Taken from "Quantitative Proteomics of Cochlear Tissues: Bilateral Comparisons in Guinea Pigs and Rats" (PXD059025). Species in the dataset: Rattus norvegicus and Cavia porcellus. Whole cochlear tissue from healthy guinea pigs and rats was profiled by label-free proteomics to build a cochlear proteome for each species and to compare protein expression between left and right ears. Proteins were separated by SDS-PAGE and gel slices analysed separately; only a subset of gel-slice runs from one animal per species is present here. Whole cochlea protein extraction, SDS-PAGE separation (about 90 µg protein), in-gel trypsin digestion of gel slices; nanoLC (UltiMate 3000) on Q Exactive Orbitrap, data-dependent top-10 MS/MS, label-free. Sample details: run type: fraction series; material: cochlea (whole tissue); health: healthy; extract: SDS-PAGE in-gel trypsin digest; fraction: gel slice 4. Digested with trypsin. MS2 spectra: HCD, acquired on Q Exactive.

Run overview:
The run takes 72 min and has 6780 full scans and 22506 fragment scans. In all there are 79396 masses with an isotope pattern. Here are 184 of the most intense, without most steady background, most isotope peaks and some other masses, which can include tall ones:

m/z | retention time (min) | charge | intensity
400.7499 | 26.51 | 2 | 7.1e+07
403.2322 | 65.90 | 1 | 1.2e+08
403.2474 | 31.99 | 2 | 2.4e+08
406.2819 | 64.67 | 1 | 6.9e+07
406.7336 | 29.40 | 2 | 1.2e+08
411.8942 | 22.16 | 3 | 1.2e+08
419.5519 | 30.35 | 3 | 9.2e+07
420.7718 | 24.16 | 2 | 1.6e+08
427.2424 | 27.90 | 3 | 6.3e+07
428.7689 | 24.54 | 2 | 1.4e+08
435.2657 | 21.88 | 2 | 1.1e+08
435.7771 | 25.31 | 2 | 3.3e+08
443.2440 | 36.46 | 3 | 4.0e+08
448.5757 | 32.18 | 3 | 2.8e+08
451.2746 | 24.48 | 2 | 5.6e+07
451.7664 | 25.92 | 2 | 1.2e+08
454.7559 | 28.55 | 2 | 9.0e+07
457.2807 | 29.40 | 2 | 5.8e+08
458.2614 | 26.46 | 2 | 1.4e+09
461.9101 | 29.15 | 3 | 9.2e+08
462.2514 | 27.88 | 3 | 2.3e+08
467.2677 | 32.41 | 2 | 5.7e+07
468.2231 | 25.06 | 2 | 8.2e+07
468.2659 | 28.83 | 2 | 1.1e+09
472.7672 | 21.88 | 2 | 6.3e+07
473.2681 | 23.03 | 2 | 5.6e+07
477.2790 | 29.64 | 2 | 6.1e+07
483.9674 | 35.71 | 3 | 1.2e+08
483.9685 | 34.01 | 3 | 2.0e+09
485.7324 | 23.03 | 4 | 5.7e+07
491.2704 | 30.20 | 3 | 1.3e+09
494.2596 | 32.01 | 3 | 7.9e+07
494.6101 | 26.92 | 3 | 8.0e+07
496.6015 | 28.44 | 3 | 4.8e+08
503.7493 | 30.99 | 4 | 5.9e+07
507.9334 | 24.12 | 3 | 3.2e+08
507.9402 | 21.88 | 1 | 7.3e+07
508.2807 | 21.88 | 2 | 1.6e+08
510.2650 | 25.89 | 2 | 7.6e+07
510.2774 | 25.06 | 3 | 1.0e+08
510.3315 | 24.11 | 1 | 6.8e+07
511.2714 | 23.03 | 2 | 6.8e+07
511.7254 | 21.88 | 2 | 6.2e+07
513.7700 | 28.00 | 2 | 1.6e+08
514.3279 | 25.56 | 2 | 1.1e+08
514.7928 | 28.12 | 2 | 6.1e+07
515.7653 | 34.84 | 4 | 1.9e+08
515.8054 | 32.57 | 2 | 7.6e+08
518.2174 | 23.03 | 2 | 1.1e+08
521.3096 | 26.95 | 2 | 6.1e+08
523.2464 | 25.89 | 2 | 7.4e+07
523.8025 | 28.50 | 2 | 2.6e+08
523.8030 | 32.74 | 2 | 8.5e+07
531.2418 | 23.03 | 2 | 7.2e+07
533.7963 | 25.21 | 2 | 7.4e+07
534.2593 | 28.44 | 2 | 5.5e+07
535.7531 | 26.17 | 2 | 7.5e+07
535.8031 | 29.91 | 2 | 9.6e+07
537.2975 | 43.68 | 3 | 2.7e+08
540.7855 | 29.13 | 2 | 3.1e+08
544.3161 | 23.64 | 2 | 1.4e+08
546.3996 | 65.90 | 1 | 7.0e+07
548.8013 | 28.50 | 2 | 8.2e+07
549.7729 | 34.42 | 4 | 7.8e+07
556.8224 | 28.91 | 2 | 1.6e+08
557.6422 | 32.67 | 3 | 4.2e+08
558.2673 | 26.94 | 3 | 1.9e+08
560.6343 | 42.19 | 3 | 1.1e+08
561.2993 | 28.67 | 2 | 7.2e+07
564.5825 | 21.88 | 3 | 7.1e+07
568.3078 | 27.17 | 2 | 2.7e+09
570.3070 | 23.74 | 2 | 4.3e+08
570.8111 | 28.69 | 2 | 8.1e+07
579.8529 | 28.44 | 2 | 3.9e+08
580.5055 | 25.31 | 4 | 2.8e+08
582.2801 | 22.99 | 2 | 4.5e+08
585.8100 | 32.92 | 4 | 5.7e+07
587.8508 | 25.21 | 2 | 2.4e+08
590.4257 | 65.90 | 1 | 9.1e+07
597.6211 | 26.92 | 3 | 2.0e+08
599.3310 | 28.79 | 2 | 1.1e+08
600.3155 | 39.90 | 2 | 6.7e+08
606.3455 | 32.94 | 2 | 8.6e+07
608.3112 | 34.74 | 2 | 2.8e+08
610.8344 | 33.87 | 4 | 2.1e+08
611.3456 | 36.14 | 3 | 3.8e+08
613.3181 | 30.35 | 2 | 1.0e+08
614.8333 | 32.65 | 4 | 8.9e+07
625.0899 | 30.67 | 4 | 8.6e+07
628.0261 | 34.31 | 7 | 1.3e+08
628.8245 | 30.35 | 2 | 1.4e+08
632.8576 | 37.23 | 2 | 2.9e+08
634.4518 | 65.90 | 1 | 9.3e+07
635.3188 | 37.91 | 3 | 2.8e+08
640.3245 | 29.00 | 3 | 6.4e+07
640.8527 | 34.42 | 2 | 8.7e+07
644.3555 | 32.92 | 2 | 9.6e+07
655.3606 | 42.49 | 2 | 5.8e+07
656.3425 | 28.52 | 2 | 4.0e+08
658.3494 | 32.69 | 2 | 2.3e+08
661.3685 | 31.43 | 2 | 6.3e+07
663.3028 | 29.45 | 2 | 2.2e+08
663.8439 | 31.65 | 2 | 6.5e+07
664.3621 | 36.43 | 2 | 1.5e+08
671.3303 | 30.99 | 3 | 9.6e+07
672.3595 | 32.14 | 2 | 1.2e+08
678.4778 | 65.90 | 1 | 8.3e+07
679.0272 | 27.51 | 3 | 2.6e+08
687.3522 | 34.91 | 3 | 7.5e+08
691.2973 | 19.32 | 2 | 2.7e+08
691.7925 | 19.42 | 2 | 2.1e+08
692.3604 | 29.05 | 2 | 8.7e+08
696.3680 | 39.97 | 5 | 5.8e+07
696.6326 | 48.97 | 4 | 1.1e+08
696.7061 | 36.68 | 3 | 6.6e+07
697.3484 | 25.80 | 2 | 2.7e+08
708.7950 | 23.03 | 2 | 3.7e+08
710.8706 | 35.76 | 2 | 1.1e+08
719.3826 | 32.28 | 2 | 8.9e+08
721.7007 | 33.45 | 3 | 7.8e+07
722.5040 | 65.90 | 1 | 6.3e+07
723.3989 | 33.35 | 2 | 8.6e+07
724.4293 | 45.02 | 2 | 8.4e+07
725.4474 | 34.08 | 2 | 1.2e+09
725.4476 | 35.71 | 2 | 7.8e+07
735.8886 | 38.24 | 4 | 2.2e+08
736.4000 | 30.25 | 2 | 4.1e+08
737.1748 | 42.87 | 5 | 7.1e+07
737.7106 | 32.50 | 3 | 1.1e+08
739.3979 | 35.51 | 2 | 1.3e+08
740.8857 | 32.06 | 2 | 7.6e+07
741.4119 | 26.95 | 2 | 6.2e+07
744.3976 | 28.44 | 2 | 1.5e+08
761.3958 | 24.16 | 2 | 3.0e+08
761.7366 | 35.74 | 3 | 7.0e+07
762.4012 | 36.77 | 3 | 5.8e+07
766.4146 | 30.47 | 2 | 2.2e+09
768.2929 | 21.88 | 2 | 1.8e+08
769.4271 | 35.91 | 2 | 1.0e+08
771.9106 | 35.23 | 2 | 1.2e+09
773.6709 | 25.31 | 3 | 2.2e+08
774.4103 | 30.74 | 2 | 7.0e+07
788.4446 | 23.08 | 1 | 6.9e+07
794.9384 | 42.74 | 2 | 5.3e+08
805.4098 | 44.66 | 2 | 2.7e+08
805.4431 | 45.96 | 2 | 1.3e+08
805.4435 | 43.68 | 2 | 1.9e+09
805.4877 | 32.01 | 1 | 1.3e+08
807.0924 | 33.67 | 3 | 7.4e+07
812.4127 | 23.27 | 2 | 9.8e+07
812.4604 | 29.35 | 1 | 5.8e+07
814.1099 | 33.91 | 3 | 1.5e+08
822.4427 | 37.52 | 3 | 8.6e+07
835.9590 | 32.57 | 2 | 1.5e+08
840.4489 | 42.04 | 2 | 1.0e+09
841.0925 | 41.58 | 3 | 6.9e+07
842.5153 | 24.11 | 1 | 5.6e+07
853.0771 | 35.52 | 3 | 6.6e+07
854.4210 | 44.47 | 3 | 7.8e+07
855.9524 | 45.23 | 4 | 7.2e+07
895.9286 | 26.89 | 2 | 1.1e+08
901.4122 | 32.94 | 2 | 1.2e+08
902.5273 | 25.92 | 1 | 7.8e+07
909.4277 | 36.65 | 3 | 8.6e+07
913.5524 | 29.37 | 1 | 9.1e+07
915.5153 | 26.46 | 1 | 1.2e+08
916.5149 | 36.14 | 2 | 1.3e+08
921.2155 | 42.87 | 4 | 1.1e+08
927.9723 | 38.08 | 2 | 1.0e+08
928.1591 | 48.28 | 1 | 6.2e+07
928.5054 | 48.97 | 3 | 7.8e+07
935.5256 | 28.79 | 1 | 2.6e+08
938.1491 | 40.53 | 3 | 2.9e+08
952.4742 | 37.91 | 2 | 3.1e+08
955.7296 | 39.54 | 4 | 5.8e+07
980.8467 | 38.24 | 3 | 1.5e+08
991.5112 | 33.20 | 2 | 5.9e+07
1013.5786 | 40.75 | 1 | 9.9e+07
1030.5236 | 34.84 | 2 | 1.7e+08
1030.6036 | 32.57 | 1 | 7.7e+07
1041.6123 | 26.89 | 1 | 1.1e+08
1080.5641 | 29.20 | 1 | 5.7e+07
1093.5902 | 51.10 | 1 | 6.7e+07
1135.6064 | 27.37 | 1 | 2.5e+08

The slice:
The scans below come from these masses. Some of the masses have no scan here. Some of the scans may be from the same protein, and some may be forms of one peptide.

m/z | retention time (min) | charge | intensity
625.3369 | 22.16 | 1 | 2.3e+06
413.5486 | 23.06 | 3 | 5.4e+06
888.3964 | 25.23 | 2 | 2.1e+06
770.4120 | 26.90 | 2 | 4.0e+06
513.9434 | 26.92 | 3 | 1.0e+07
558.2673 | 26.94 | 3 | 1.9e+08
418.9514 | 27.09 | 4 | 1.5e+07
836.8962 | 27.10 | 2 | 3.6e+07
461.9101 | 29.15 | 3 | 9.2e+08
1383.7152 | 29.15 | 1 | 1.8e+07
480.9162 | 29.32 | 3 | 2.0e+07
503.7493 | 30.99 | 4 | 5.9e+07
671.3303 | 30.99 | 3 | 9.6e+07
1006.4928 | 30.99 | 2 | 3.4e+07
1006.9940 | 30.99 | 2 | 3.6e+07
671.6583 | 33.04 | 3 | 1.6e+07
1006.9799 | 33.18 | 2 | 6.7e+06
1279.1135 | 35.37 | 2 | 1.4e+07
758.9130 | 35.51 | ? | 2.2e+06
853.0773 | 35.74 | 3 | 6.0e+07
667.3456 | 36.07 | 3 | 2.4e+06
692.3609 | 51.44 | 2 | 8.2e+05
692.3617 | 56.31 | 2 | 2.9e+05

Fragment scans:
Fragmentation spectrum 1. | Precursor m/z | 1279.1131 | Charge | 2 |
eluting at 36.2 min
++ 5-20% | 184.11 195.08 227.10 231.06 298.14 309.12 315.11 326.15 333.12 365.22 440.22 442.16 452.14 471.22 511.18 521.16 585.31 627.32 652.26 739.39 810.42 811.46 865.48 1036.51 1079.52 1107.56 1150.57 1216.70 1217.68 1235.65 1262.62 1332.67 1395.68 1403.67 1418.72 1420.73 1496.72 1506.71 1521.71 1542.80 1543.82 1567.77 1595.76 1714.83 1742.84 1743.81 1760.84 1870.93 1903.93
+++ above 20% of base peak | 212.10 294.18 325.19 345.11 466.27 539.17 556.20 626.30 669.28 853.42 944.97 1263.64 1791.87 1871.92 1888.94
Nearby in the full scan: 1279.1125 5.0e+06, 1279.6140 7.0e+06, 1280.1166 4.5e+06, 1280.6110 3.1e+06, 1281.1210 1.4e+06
Best candidate: DDNPNLPPFERPEPEALC[Carbamidomethyl]TAFK
ID confidence: almost certain, 99%
Close rivals: none
Peak assignments:
ion	m/z
NP-CO internal	184.11
NP internal	212.10
PE internal	227.10
b2	231.06
y2	294.18
PEA internal	298.14
C[Carbamidomethyl]TA-H2O internal	315.11
PNL internal	325.19
NPN internal	326.15
C[Carbamidomethyl]TA internal	333.12
b3	345.11
y3	365.22
b4	442.16
y4	466.27
PPFE internal	471.22
b5-NH3	539.17
b5	556.20
y5	626.30
b6-NH3	652.26
b6	669.28
y6	739.39
y7	810.42
y16^2	944.97
y9	1036.51
y11	1262.62
y12	1418.72
b13	1521.71
y15	1791.87
y16-H2O	1870.93
y16-NH3	1871.92
y16	1888.94

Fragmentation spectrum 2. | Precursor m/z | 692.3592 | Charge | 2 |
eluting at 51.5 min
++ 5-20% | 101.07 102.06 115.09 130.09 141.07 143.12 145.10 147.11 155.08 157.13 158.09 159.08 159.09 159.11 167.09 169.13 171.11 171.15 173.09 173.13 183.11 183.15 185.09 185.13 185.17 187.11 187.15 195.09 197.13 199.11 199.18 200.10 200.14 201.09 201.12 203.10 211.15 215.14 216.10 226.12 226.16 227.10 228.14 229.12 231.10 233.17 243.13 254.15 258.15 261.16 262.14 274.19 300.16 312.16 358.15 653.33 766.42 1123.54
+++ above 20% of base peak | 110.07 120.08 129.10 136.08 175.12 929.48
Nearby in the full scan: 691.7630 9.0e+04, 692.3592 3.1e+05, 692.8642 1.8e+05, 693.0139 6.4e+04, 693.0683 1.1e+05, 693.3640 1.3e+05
Best candidate: FIGHYLYEVSR
ID confidence: almost certain, 99%
Close rivals: none
Peak assignments:
ion	m/z
immonium E	102.06
immonium H	110.07
immonium F	120.08
immonium Y	136.08
y1-NH3	158.09
y1	175.12
a2	233.17
b2	261.16
GHY internal	358.15
y5	653.33
y6	766.42
y7	929.48

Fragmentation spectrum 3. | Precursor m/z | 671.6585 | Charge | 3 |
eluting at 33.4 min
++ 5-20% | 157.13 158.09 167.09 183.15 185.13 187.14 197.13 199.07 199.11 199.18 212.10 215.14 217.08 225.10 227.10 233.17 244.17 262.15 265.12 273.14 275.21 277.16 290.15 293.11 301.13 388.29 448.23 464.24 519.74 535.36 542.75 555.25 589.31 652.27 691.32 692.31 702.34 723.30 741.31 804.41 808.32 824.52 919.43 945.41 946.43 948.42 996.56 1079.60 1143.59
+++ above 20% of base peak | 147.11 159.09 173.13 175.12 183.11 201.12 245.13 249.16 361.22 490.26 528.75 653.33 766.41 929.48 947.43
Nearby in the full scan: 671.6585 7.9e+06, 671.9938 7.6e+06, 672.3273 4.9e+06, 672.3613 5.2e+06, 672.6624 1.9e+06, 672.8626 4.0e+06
Against scan 2, the neutral mass is about 629.25 Da heavier. Recurring here: scan 2's y1, y5, y6 and y7.
Best candidate: EN[Deamidated]NDRFIGHYLYEVSR
ID confidence: about even, 60%
Close rivals: ENN[Deamidated]DRFIGHYLYEVSR - less likely, 35%
These differ only in where the modification sits.
Peak assignments (top candidate):
ion	m/z
y1-NH3	158.09
y1	175.12
a2	217.08
y2-NH3	245.13
y2	262.15
y3	361.22
y4	490.26
b9^2	542.75
y5	653.33
y6	766.41
a8	919.43
y7	929.48
b8	947.43

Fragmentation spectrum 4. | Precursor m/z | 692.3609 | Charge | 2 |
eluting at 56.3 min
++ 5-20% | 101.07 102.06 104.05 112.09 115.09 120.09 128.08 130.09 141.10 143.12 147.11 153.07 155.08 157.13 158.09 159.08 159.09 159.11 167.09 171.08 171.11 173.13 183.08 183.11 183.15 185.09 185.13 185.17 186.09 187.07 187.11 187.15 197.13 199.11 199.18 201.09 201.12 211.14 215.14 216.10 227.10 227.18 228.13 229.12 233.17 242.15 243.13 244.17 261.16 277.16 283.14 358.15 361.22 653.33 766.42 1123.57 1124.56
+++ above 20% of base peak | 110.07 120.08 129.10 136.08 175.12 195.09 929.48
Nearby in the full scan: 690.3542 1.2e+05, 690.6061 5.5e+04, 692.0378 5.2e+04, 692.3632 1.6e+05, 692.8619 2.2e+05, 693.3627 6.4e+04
Same precursor as scan 2, but 5 min later. Shared peaks include that scan's b2, y1, y5, y6 and y7.
Best candidate: FIGHYLYEVSR
ID confidence: almost certain, 99%
Close rivals: none
Peak assignments:
ion	m/z
immonium E	102.06
immonium H	110.07
immonium R-NH3	112.09
immonium F	120.08
immonium Y	136.08
IG-CO internal	143.12
y1-NH3	158.09
VS-CO internal	159.11
GH-CO internal	167.09
IG internal	171.11
y1	175.12
VS internal	187.11
GH internal	195.09
EV-CO internal	201.12
EV internal	229.12
a2	233.17
b2	261.16
YL internal	277.16
GHY internal	358.15
y3	361.22
y5	653.33
y6	766.42
y7	929.48

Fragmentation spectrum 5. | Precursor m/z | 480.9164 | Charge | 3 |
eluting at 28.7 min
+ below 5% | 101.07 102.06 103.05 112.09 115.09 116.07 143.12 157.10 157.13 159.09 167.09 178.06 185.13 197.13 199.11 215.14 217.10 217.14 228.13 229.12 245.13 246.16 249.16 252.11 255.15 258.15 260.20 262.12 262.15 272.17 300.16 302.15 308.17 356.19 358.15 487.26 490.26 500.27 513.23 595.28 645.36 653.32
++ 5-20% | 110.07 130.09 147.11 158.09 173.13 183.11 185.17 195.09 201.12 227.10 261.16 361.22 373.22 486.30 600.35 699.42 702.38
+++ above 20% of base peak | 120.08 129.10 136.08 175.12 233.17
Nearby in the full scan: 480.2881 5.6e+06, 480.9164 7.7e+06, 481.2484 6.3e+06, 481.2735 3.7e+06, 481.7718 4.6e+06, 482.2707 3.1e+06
Against scan 4, the neutral mass is about 57.02 Da heavier. Shared peaks include scan 4's b2, y1, y3 and y5.
Best candidate: FIGH[Carbamidomethyl]YLYEVSR
ID confidence: about even, 60%
Close rivals: [Carbamidomethyl]-FIGHYLYEVSR - less likely, 10%
These differ only in where the modification sits.
Peak assignments (top candidate):
ion	m/z
immonium E	102.06
immonium H	110.07
immonium R-NH3	112.09
immonium F	120.08
immonium Y	136.08
y1-NH3	158.09
y1	175.12
EV-CO internal	201.12
EV internal	229.12
a2	233.17
y2-NH3	245.13
GH[Carbamidomethyl] internal	252.11
b2	261.16
y2	262.15
H[Carbamidomethyl]Y internal	358.15
y3	361.22
y4	490.26
y5	653.32

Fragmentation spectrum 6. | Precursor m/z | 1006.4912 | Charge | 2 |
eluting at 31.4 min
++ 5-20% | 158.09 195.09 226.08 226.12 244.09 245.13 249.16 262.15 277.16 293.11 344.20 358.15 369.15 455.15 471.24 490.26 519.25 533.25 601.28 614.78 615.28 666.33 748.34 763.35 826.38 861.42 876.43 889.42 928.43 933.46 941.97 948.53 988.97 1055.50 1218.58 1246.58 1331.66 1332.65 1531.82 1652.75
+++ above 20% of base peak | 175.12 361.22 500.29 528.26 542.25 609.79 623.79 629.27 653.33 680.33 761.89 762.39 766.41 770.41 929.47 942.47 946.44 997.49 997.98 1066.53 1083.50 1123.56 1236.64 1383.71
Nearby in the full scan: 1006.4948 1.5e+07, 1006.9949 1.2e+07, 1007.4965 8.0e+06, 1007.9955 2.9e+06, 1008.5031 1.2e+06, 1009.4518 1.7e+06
Against scan 4, the neutral mass is about 628.26 Da heavier. Shared peaks include that scan's y1, y3, y5, y6 and y7. Shifted by that mass: scan 4's b2 to 889.42 (b7 here).
Best candidate: ENNDRFIGHYLYEVSR
ID confidence: almost certain, 99%
Close rivals: none
Peak assignments:
ion	m/z
y1-NH3	158.09
y1	175.12
GH internal	195.09
b2-H2O	226.08
b2	244.09
y2-NH3	245.13
YL-CO internal	249.16
y2	262.15
YL internal	277.16
YE internal	293.11
y3-NH3	344.20
GHY internal	358.15
y3	361.22
b4-H2O	455.15
y4	490.26
b9-H2O^2	533.25
b9^2	542.25
b10-H2O^2	614.78
b10-NH3^2	615.28
b10^2	623.79
b5	629.27
y5	653.33
b11^2	680.33
y6	766.41
y12^2	770.41
b13^2	826.38
a7	861.42
y14-NH3^2	876.43
b7	889.42
b8-H2O	928.43
y7	929.47
y15-NH3^2	933.46
y15^2	941.97
y15^2 13C	942.47
b8	946.44
p-H2O^2	997.49
p-NH3^2	997.98
a9	1055.50
y8	1066.53
b9	1083.50
y9	1123.56
y10	1236.64
y11	1383.71

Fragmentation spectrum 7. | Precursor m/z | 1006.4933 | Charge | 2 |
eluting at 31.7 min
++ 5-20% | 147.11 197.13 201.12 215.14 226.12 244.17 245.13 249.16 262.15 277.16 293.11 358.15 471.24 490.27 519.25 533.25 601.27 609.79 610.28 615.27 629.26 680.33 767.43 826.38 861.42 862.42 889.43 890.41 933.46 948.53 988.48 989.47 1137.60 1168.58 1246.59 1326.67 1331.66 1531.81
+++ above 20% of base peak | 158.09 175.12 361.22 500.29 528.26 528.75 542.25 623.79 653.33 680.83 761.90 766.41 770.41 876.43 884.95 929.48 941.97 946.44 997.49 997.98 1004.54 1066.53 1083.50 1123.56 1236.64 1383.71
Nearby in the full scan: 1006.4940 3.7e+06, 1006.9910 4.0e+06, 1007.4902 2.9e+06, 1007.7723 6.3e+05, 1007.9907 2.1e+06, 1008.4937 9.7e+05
Same precursor as scan 6 and at about the same time. The peaks in common include that scan's y6, y7, y8, y9, y10, y11, y12^2 and y15^2.
Best candidate: ENNDRFIGHYLYEVSR
ID confidence: almost certain, 99%
Close rivals: none
Peak assignments:
ion	m/z
y1-NH3	158.09
y1	175.12
y2-NH3	245.13
YL-CO internal	249.16
y2	262.15
YL internal	277.16
YE internal	293.11
GHY internal	358.15
y3	361.22
IGHY internal	471.24
y4	490.27
b9-H2O^2	533.25
b9^2	542.25
b10-NH3^2	615.27
b10^2	623.79
y5	653.33
b11^2	680.33
b11^2 13C	680.83
y12-NH3^2	761.90
y6	766.41
y12^2	770.41
b13^2	826.38
y14-NH3^2	876.43
y14^2	884.95
y7	929.48
y15-NH3^2	933.46
y15^2	941.97
b8	946.44
p-H2O^2	997.49
p-NH3^2	997.98
y8	1066.53
b9	1083.50
y9	1123.56
y10	1236.64
y11	1383.71

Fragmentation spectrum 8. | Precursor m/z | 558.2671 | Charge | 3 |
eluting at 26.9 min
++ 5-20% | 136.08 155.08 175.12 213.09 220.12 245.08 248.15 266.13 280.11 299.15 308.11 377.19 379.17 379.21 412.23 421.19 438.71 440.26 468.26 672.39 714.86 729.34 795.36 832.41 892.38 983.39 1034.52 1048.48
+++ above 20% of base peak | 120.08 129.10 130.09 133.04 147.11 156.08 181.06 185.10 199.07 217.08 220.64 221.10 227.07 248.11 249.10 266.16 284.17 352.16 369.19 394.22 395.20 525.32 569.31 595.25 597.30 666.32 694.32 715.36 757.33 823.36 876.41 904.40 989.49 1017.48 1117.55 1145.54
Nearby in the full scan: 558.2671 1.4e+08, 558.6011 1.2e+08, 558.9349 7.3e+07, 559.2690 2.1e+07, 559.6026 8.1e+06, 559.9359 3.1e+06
Best candidate: EDPDRVEC[Carbamidomethyl]FLQHK
ID confidence: almost certain, 99%
Close rivals: none
Peak assignments:
ion	m/z
immonium F	120.08
y1-H2O	129.10
y1-NH3	130.09
immonium C(cam)	133.04
y1	147.11
a2	217.08
b2-H2O	227.07
b2	245.08
y2-H2O	266.16
y2	284.17
PDR internal	369.19
LQH internal	379.21
y3-H2O	394.22
y3-NH3	395.20
y3	412.23
b7^2	421.19
y4	525.32
b5-H2O	595.25
PDRVE internal	597.30
y5	672.39
b6-H2O	694.32
y11^2	714.86
y11^2 13C	715.36
PDRVEC[Carbamidomethyl] internal	757.33
b7-H2O	823.36
y6	832.41
b8-H2O	983.39

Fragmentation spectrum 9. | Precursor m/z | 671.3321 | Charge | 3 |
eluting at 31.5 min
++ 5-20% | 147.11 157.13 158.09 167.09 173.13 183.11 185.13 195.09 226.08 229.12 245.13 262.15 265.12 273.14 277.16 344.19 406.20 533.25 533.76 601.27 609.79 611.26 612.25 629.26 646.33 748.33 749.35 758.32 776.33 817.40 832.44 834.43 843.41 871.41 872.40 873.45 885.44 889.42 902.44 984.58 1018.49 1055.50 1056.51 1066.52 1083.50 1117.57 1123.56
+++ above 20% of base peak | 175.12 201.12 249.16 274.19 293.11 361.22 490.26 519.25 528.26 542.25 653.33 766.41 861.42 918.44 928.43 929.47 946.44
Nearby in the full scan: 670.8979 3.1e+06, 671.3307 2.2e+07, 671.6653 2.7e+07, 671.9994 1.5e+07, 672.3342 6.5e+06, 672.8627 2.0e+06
The same neutral mass as scan 7, in a different charge state and at about the same time. Recurring here: scan 7's y1, y2, y3, y4, y5, y6, y7 and y9.
Best candidate: ENNDRFIGHYLYEVSR
ID confidence: almost certain, 99%
Close rivals: none
Peak assignments:
ion	m/z
y1-NH3	158.09
GH-CO internal	167.09
y1	175.12
GH internal	195.09
EV-CO internal	201.12
b2-H2O	226.08
EV internal	229.12
y2-NH3	245.13
YL-CO internal	249.16
y2	262.15
YE-CO internal	265.12
YL internal	277.16
YE internal	293.11
y3-NH3	344.19
y3	361.22
LYE internal	406.20
y4	490.26
b9-H2O^2	533.25
b9-H2O^2 13C	533.76
b9^2	542.25
a5	601.27
b5-H2O	611.26
b5	629.26
y5	653.33
b6-H2O	758.32
y6	766.41
b6	776.33
a7	861.42
b7-H2O	871.41
b7-NH3	872.40
b7	889.42
a8	918.44
b8-H2O	928.43
y7	929.47
b8	946.44
b9	1083.50
y9	1123.56

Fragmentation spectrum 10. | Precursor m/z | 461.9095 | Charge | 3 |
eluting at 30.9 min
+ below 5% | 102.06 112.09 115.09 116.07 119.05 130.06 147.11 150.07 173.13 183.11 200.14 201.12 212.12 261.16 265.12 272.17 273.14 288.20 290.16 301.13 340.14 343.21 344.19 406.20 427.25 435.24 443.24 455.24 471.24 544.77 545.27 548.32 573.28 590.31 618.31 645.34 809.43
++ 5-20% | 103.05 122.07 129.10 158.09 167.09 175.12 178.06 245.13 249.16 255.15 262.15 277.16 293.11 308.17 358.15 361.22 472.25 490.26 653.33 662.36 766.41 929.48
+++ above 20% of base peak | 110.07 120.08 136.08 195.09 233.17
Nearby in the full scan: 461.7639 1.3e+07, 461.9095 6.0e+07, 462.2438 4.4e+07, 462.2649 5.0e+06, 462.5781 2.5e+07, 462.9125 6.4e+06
The same neutral mass as scan 4, at another charge, but 25 min earlier. The peaks in common include scan 4's b2, y1, y3, y5, y6 and y7.
Best candidate: FIGHYLYEVSR
ID confidence: almost certain, 99%
Close rivals: none
Peak assignments:
ion	m/z
immonium E	102.06
immonium H	110.07
immonium R-NH3	112.09
immonium F	120.08
immonium Y	136.08
y1-NH3	158.09
GH-CO internal	167.09
y1	175.12
GH internal	195.09
a2	233.17
y2-NH3	245.13
YL-CO internal	249.16
b2	261.16
y2	262.15
YE-CO internal	265.12
HY-CO internal	273.14
YL internal	277.16
YE internal	293.11
HY internal	301.13
IGH internal	308.17
y3-H2O	343.21
y3-NH3	344.19
GHY internal	358.15
y3	361.22
LYE internal	406.20
a4	427.25
b4	455.24
IGHY internal	471.24
y4-H2O	472.25
y4	490.26
a5	590.31
b5	618.31
y5	653.33
y6	766.41
y7	929.48

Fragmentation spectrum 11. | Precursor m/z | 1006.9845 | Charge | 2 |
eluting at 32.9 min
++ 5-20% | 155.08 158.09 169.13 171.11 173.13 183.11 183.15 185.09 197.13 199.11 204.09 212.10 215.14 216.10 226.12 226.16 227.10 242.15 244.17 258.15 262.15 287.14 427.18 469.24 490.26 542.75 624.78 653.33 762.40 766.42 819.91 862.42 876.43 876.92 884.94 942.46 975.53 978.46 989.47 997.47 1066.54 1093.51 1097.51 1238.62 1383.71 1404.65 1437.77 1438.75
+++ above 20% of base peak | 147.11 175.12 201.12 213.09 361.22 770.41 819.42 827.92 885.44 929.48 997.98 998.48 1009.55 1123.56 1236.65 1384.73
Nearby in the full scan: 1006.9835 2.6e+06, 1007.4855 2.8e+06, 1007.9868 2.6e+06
Relative to scan 9, this peptide measures about 0.98 Da heavier. The peaks in common include that scan's y1, y2, y3, y4, y5, y6, y7 and y9. Moved by the same mass, divided by the ion's charge: scan 9's b9^2 to 542.75.
Best candidate: ENN[Deamidated]DRFIGHYLYEVSR
ID confidence: highly likely, 90%
Close rivals: EN[Deamidated]NDRFIGHYLYEVSR - less likely, 5%
These differ only in where the modification sits.
Peak assignments (top candidate):
ion	m/z
y1-NH3	158.09
IG internal	171.11
y1	175.12
a2	216.10
y2	262.15
y3	361.22
y4	490.26
b9^2	542.75
y5	653.33
y6	766.42
y12^2	770.41
y13-NH3^2	819.42
y13^2	827.92
y14-H2O^2	876.43
y14-NH3^2	876.92
y14^2	885.44
y7	929.48
y15^2	942.46
p-H2O^2	997.98
p-NH3^2	998.48
y8	1066.54
y9	1123.56
y10	1236.65
y11	1383.71
y11 13C	1384.73

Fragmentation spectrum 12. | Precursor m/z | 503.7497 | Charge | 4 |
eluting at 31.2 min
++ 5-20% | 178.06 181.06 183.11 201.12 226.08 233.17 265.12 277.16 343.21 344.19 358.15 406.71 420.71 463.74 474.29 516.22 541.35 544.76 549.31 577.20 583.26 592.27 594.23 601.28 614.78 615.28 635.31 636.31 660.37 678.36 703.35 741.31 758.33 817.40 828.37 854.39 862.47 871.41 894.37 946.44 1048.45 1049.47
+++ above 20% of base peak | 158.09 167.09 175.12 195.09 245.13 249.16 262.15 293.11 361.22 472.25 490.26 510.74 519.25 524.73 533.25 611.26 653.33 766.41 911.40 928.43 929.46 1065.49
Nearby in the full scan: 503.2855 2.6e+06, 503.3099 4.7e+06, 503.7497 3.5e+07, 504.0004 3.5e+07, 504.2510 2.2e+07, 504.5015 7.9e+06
The same neutral mass as scan 6, at another charge and at about the same time. Shared peaks include scan 6's b8, y1, y2, y3, y4, y5 and y6.
Best candidate: ENNDRFIGHYLYEVSR
ID confidence: almost certain, 99%
Close rivals: none
Peak assignments:
ion	m/z
y1-NH3	158.09
GH-CO internal	167.09
y1	175.12
GH internal	195.09
b2-H2O	226.08
y2-NH3	245.13
YL-CO internal	249.16
y2	262.15
YE-CO internal	265.12
YL internal	277.16
YE internal	293.11
y3-H2O	343.21
y3-NH3	344.19
GHY internal	358.15
y3	361.22
y4-H2O	472.25
y4	490.26
b9-H2O^2	533.25
b5-H2O	611.26
b10-H2O^2	614.78
b10-H2O^2 13C	615.28
y5-H2O	635.31
y5-NH3	636.31
y5	653.33
b6-H2O	758.33
y6	766.41
b7-H2O	871.41
b8-H2O	928.43
b8	946.44
b9-H2O	1065.49

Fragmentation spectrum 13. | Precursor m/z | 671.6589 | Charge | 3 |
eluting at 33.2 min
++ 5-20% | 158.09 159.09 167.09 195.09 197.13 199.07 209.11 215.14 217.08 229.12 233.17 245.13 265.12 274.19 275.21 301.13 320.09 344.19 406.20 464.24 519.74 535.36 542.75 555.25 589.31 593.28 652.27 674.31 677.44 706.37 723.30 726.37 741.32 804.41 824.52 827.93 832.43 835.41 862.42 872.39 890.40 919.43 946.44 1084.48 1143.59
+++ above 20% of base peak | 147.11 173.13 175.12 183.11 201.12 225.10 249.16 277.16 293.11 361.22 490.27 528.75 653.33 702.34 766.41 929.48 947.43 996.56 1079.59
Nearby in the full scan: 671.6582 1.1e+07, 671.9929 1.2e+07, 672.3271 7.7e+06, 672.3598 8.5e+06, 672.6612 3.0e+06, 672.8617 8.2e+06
Best candidate: ENN[Deamidated]DRFIGHYLYEVSR
ID confidence: about even, 50%
Close rivals: EN[Deamidated]NDRFIGHYLYEVSR - about even, 50%
These differ only in where the modification sits.
Peak assignments (top candidate):
ion	m/z
y1-NH3	158.09
y1	175.12
y2-NH3	245.13
y3-NH3	344.19
y3	361.22
LYE internal	406.20
y4	490.27
b9^2	542.75
y5	653.33
y6	766.41
y13^2	827.93
a7	862.42
b7-H2O	872.39
b7	890.40
a8	919.43
y7	929.48
b8	947.43
b9	1084.48

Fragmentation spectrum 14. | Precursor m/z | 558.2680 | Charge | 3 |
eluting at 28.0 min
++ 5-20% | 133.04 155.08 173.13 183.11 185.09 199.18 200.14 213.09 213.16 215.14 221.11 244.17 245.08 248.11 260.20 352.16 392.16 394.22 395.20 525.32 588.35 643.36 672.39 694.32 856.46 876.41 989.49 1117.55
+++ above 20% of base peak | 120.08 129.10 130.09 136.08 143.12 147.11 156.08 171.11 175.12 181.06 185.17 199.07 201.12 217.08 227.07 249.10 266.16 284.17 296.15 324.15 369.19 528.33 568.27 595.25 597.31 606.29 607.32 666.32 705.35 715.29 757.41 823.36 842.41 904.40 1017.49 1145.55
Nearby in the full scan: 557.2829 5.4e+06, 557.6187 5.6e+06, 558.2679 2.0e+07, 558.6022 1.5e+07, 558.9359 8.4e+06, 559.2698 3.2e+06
Same precursor as scan 8. Shared peaks include that scan's b2, y1, y2, y4 and y5.
Best candidate: EDPDRVEC[Carbamidomethyl]FLQHK
ID confidence: almost certain, 99%
Close rivals: none
Peak assignments:
ion	m/z
immonium F	120.08
y1-H2O	129.10
y1-NH3	130.09
immonium C(cam)	133.04
y1	147.11
a2	217.08
b2-H2O	227.07
b2	245.08
y2-H2O	266.16
y2	284.17
PDR internal	369.19
y3-H2O	394.22
y3-NH3	395.20
y4	525.32
b5-H2O	595.25
y10^2	666.32
y5	672.39
b6-H2O	694.32
b7-H2O	823.36
Probably mixed in: HWPFM[Oxidation]VVNDAGRPK, 3+, precursor 557.28. Ions: y2 244.17, b2 324.15, y5 528.33, b4 568.27, y6 643.36, y8 856.46

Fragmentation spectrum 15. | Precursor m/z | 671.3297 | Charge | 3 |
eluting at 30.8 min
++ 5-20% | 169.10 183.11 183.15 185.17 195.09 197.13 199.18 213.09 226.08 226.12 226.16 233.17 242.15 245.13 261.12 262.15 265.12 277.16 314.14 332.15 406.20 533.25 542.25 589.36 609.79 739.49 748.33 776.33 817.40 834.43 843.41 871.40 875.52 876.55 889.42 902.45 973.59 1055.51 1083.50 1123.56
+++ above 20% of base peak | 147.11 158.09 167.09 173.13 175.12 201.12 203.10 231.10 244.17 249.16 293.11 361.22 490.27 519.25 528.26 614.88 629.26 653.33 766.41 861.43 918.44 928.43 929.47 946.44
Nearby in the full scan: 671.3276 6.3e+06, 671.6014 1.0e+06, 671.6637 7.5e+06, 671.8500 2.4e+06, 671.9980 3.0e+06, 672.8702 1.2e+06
Same neutral mass as scan 6, at another charge. The peaks in common include that scan's y1, y2, y3, y4, y5, y6, y7 and y9.
Best candidate: ENNDRFIGHYLYEVSR
ID confidence: almost certain, 99%
Close rivals: none
Peak assignments:
ion	m/z
y1-NH3	158.09
y1	175.12
b2-H2O	226.08
y2-NH3	245.13
YL-CO internal	249.16
y2	262.15
YE-CO internal	265.12
YL internal	277.16
YE internal	293.11
y3	361.22
LYE internal	406.20
y4	490.27
b9-H2O^2	533.25
b9^2	542.25
b5	629.26
y5	653.33
y6	766.41
b6	776.33
a7	861.43
b7-H2O	871.40
b7	889.42
a8	918.44
b8-H2O	928.43
y7	929.47
b8	946.44
a9	1055.51
b9	1083.50
y9	1123.56

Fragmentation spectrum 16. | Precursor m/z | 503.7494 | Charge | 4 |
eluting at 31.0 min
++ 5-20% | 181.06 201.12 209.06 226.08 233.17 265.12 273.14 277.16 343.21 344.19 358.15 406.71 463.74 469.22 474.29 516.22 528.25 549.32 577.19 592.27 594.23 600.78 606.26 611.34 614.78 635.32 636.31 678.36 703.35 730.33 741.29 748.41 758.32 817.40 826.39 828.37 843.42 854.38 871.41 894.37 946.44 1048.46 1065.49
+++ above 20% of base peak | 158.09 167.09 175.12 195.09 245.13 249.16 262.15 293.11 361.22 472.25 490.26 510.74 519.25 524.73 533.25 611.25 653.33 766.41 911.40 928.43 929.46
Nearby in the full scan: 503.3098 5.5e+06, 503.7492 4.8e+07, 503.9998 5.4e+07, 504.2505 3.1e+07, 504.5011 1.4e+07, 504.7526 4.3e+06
Same neutral mass as scan 6, in a different charge state and at about the same time. The peaks in common include scan 6's b8, y1, y2, y3, y4, y5 and y6.
Best candidate: ENNDRFIGHYLYEVSR
ID confidence: almost certain, 99%
Close rivals: none
Peak assignments:
ion	m/z
y1-NH3	158.09
GH-CO internal	167.09
y1	175.12
GH internal	195.09
b2-H2O	226.08
y2-NH3	245.13
YL-CO internal	249.16
y2	262.15
YE-CO internal	265.12
YL internal	277.16
YE internal	293.11
y3-H2O	343.21
y3-NH3	344.19
GHY internal	358.15
y3	361.22
y4-H2O	472.25
y4	490.26
b9-H2O^2	533.25
b5-H2O	611.25
b10-H2O^2	614.78
y5-H2O	635.32
y5-NH3	636.31
y5	653.33
y6-H2O	748.41
b6-H2O	758.32
y6	766.41
b7-H2O	871.41
b8-H2O	928.43
b8	946.44
b9-H2O	1065.49

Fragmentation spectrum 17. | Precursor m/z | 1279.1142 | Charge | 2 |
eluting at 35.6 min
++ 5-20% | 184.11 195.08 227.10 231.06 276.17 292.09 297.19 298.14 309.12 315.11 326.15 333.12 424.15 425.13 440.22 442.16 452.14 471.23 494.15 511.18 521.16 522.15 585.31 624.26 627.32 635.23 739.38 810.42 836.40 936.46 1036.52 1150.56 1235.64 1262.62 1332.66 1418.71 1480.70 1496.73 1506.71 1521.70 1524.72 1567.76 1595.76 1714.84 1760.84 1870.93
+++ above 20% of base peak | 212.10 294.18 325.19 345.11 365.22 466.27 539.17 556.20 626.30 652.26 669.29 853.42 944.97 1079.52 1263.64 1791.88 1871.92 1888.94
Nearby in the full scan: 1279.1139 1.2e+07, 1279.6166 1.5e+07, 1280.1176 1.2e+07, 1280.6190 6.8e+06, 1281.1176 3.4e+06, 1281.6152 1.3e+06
The same precursor as scan 1. Shared peaks include that scan's y6, y7, y9, y11, y12, y15, y16 and y16^2.
Best candidate: DDNPNLPPFERPEPEALC[Carbamidomethyl]TAFK
ID confidence: almost certain, 99%
Close rivals: none
Peak assignments:
ion	m/z
NP-CO internal	184.11
NP internal	212.10
PE internal	227.10
b2	231.06
y2-H2O	276.17
y2	294.18
PEA internal	298.14
C[Carbamidomethyl]TA-H2O internal	315.11
PNL internal	325.19
NPN internal	326.15
C[Carbamidomethyl]TA internal	333.12
b3	345.11
y3	365.22
b4-H2O	424.15
b4-NH3	425.13
b4	442.16
y4	466.27
PPFE internal	471.23
b5-NH3	539.17
b5	556.20
y5	626.30
b6-NH3	652.26
b6	669.29
y6	739.38
y7	810.42
y16-NH3^2	936.46
y16^2	944.97
y9	1036.52
y11	1262.62
y12	1418.71
b13	1521.70
y15	1791.88
y16-H2O	1870.93
y16-H2O 13C	1871.92
y16	1888.94

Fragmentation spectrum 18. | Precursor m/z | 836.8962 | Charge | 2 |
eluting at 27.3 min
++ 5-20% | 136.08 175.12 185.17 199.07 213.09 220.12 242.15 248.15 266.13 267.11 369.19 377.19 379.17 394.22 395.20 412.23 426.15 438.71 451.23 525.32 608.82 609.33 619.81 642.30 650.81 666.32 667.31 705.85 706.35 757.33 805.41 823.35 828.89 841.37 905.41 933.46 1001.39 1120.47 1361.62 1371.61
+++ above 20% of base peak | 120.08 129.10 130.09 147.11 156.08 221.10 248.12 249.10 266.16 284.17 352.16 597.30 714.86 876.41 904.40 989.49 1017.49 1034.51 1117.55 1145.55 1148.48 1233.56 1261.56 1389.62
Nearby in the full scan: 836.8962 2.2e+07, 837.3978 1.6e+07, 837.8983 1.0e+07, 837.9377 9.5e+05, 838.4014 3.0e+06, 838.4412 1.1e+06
The same neutral mass as scan 8, at another charge and at about the same time. Shared peaks include that scan's y1, y2, y3, y4 and y11^2.
Best candidate: EDPDRVEC[Carbamidomethyl]FLQHK
ID confidence: almost certain, 99%
Close rivals: none
Peak assignments:
ion	m/z
immonium F	120.08
y1-H2O	129.10
y1-NH3	130.09
y1	147.11
y2-H2O	266.16
y2	284.17
PDR internal	369.19
y3-H2O	394.22
y3-NH3	395.20
y3	412.23
y4	525.32
PDRVE internal	597.30
y9^2	608.82
y11-H2O^2	705.85
y11-NH3^2	706.35
y11^2	714.86
PDRVEC[Carbamidomethyl] internal	757.33
b7	841.37
a9	1120.47
b9	1148.48
a10	1233.56
b10	1261.56
a11	1361.62
b11-H2O	1371.61
b11	1389.62

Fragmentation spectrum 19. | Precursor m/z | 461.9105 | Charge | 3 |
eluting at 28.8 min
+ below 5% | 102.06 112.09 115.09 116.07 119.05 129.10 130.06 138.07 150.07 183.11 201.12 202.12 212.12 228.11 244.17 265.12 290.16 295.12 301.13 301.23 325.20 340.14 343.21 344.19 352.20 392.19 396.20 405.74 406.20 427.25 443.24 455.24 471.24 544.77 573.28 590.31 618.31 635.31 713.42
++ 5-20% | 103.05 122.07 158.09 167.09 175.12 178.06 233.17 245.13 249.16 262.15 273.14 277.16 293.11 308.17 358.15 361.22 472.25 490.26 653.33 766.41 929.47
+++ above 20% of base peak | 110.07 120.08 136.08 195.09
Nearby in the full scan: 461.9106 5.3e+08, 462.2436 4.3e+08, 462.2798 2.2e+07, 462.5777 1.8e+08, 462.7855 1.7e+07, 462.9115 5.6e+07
The same neutral mass as scan 4, in a different charge state, but 27 min earlier. Shared peaks include scan 4's y1, y3, y5, y6 and y7.
Best candidate: FIGHYLYEVSR
ID confidence: almost certain, 99%
Close rivals: none
Peak assignments:
ion	m/z
immonium E	102.06
immonium H	110.07
immonium R-NH3	112.09
immonium F	120.08
immonium Y	136.08
y1-NH3	158.09
GH-CO internal	167.09
y1	175.12
GH internal	195.09
a2	233.17
y2-NH3	245.13
YL-CO internal	249.16
y2	262.15
YE-CO internal	265.12
HY-CO internal	273.14
YL internal	277.16
YE internal	293.11
HY internal	301.13
IGH internal	308.17
y3-H2O	343.21
y3-NH3	344.19
GHY internal	358.15
y3	361.22
YEV internal	392.19
LYE internal	406.20
a4	427.25
b4	455.24
IGHY internal	471.24
y4-H2O	472.25
y4	490.26
a5	590.31
b5	618.31
y5-H2O	635.31
y5	653.33
y6	766.41
y7	929.47

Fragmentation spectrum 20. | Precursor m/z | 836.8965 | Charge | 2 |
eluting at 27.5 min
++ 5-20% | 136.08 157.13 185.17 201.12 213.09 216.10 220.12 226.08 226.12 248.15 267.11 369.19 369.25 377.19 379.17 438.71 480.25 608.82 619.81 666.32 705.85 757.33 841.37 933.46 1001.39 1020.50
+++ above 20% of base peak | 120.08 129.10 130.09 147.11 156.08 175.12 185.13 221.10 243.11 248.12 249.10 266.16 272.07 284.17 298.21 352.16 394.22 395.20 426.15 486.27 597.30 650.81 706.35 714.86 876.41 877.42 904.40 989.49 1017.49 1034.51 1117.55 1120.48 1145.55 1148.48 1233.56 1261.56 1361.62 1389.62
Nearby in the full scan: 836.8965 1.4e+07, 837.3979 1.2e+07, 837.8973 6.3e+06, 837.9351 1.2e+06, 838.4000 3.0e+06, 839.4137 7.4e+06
The same precursor as scan 18 and at about the same time. Shared peaks include that scan's b7, b9, b10, b11, y1, y2, y9^2 and y11^2.
Best candidate: EDPDRVEC[Carbamidomethyl]FLQHK
ID confidence: almost certain, 99%
Close rivals: none
Peak assignments:
ion	m/z
immonium F	120.08
y1-H2O	129.10
y1-NH3	130.09
y1	147.11
y2-H2O	266.16
y2	284.17
PDR internal	369.19
y3-H2O	394.22
y3-NH3	395.20
PDRVE internal	597.30
y9^2	608.82
y10^2	666.32
y11-H2O^2	705.85
y11-NH3^2	706.35
y11^2	714.86
PDRVEC[Carbamidomethyl] internal	757.33
b7	841.37
b8	1001.39
a9	1120.48
b9	1148.48
a10	1233.56
b10	1261.56
a11	1361.62
b11	1389.62

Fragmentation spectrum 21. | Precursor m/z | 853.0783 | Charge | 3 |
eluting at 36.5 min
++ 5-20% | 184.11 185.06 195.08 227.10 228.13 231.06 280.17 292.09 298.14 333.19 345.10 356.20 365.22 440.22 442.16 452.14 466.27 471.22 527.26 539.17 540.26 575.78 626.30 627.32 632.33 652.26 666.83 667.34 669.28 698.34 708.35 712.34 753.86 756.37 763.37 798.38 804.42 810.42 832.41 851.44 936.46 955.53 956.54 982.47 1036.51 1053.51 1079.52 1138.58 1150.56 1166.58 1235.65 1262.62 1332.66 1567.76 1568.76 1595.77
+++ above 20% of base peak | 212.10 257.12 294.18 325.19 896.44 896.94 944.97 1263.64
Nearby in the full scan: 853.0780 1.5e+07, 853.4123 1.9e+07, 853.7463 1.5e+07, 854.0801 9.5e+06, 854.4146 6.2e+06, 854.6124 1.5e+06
The same neutral mass as scan 17, in a different charge state. Recurring here: that scan's y2, y3, y4, y5, y7, y9, y11 and y16^2.
Best candidate: DDNPNLPPFERPEPEALC[Carbamidomethyl]TAFK
ID confidence: almost certain, 99%
Close rivals: none
Peak assignments:
ion	m/z
b2	231.06
y2	294.18
PEA internal	298.14
PNL internal	325.19
b3	345.10
y3	365.22
b4	442.16
y4	466.27
PPFE internal	471.22
b5-NH3	539.17
y5	626.30
PPFER internal	627.32
b6-NH3	652.26
b6	669.28
PFERPE internal	756.37
y7	810.42
y15^2	896.44
y15^2 13C	896.94
y16-NH3^2	936.46
y16^2	944.97
y9	1036.51
y11	1262.62

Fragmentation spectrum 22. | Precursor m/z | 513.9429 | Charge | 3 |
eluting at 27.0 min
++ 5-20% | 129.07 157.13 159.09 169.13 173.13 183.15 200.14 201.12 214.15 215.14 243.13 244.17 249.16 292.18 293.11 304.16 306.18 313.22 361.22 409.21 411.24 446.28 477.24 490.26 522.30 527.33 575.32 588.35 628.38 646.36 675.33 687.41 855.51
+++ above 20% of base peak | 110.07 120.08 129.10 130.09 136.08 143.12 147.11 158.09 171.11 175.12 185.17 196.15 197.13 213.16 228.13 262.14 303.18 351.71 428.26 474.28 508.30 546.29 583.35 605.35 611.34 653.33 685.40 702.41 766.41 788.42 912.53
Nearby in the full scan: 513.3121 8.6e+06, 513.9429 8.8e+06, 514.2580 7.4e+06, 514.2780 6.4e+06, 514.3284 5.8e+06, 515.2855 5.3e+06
Relative to scan 19, this peptide measures about 156.10 Da heavier. The peaks in common include scan 19's y1, y3, y4, y5 and y6. Shifted by that mass: that scan's b4 to 611.34 (b5 here).
Best candidate: RFIGHYLYEVSR
ID confidence: almost certain, 99%
Close rivals: none
Peak assignments:
ion	m/z
immonium H	110.07
immonium F	120.08
immonium Y	136.08
y1-NH3	158.09
y1	175.12
b5^2	306.18
y3	361.22
b4	474.28
y4	490.26
a5	583.35
b5	611.34
y5	653.33
y6	766.41

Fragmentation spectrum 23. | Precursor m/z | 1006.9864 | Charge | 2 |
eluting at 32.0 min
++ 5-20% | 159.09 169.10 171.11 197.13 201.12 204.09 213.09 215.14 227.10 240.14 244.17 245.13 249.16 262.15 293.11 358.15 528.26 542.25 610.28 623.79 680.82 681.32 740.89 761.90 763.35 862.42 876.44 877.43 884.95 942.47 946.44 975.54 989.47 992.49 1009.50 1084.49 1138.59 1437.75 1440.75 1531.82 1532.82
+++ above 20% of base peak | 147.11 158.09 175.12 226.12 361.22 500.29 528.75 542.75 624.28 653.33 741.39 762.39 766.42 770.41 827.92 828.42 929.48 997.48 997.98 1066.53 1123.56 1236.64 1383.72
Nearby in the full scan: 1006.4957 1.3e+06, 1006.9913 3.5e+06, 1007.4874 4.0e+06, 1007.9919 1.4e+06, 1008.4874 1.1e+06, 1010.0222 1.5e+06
Same precursor as scan 11. A modification may sit on another residue here, which would move the fragments between the two sites. Recurring here: that scan's y7, y8, y9, y10, y11, y12^2, y13^2 and y15^2.
Best candidate: EN[Deamidated]NDRFIGHYLYEVSR
ID confidence: more likely than not, 75%
Close rivals: ENN[Deamidated]DRFIGHYLYEVSR - less likely, 20%
These differ only in where the modification sits.
Peak assignments (top candidate):
ion	m/z
y1-NH3	158.09
IG internal	171.11
y1	175.12
y2-NH3	245.13
y2	262.15
YE internal	293.11
GHY internal	358.15
y3	361.22
b9^2	542.75
b10^2	624.28
y5	653.33
b11^2	680.82
b11^2 13C	681.32
y12-NH3^2	761.90
y6	766.42
y12^2	770.41
y13^2	827.92
y13^2 13C	828.42
y14-NH3^2	876.44
y14^2	884.95
y7	929.48
y15^2	942.47
p-H2O^2	997.98
y8	1066.53
b9	1084.49
y9	1123.56
y10	1236.64
y11	1383.72

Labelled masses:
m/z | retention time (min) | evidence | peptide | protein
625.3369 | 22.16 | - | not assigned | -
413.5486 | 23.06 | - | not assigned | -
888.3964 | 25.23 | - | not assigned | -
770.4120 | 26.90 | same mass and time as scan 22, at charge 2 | RFIGHYLYEVSR | ALB
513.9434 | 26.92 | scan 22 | RFIGHYLYEVSR | ALB
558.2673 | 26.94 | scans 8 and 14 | EDPDRVEC[Carbamidomethyl]FLQHK | ALB
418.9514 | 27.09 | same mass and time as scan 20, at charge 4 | EDPDRVEC[Carbamidomethyl]FLQHK | ALB
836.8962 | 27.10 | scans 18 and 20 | EDPDRVEC[Carbamidomethyl]FLQHK | ALB
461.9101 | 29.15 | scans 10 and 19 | FIGHYLYEVSR | ALB
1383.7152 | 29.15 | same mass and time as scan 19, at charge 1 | FIGHYLYEVSR | ALB
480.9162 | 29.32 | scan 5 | FIGH[Carbamidomethyl]YLYEVSR (uncertain) | ALB, if the peptide is right
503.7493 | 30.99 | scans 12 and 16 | ENNDRFIGHYLYEVSR | ALB
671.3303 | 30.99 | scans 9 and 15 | ENNDRFIGHYLYEVSR | ALB
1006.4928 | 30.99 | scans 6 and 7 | ENNDRFIGHYLYEVSR | ALB
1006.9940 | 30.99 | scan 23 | EN[Deamidated]NDRFIGHYLYEVSR (site uncertain) | ALB
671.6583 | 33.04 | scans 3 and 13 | EN[Deamidated]NDRFIGHYLYEVSR (site uncertain) | ALB
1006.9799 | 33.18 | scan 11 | ENN[Deamidated]DRFIGHYLYEVSR (site uncertain) | ALB
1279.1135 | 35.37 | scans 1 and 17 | DDNPNLPPFERPEPEALC[Carbamidomethyl]TAFK | ALB
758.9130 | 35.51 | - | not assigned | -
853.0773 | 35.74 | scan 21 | DDNPNLPPFERPEPEALC[Carbamidomethyl]TAFK | ALB
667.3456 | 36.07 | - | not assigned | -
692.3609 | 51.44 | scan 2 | FIGHYLYEVSR | ALB
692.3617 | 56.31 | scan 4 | FIGHYLYEVSR | ALB

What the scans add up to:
- Scans 1, 2, 3, 4, 6, 7, 8, 9, 10, 11, 12, 13, 14, 15, 16, 17, 18, 19, 20, 21, 22 and 23: 5 peptides of Albumin (ALB, Q6WDN9). These scans cover residues 118-168 of its 608 residues. Scan 5 may belong here too.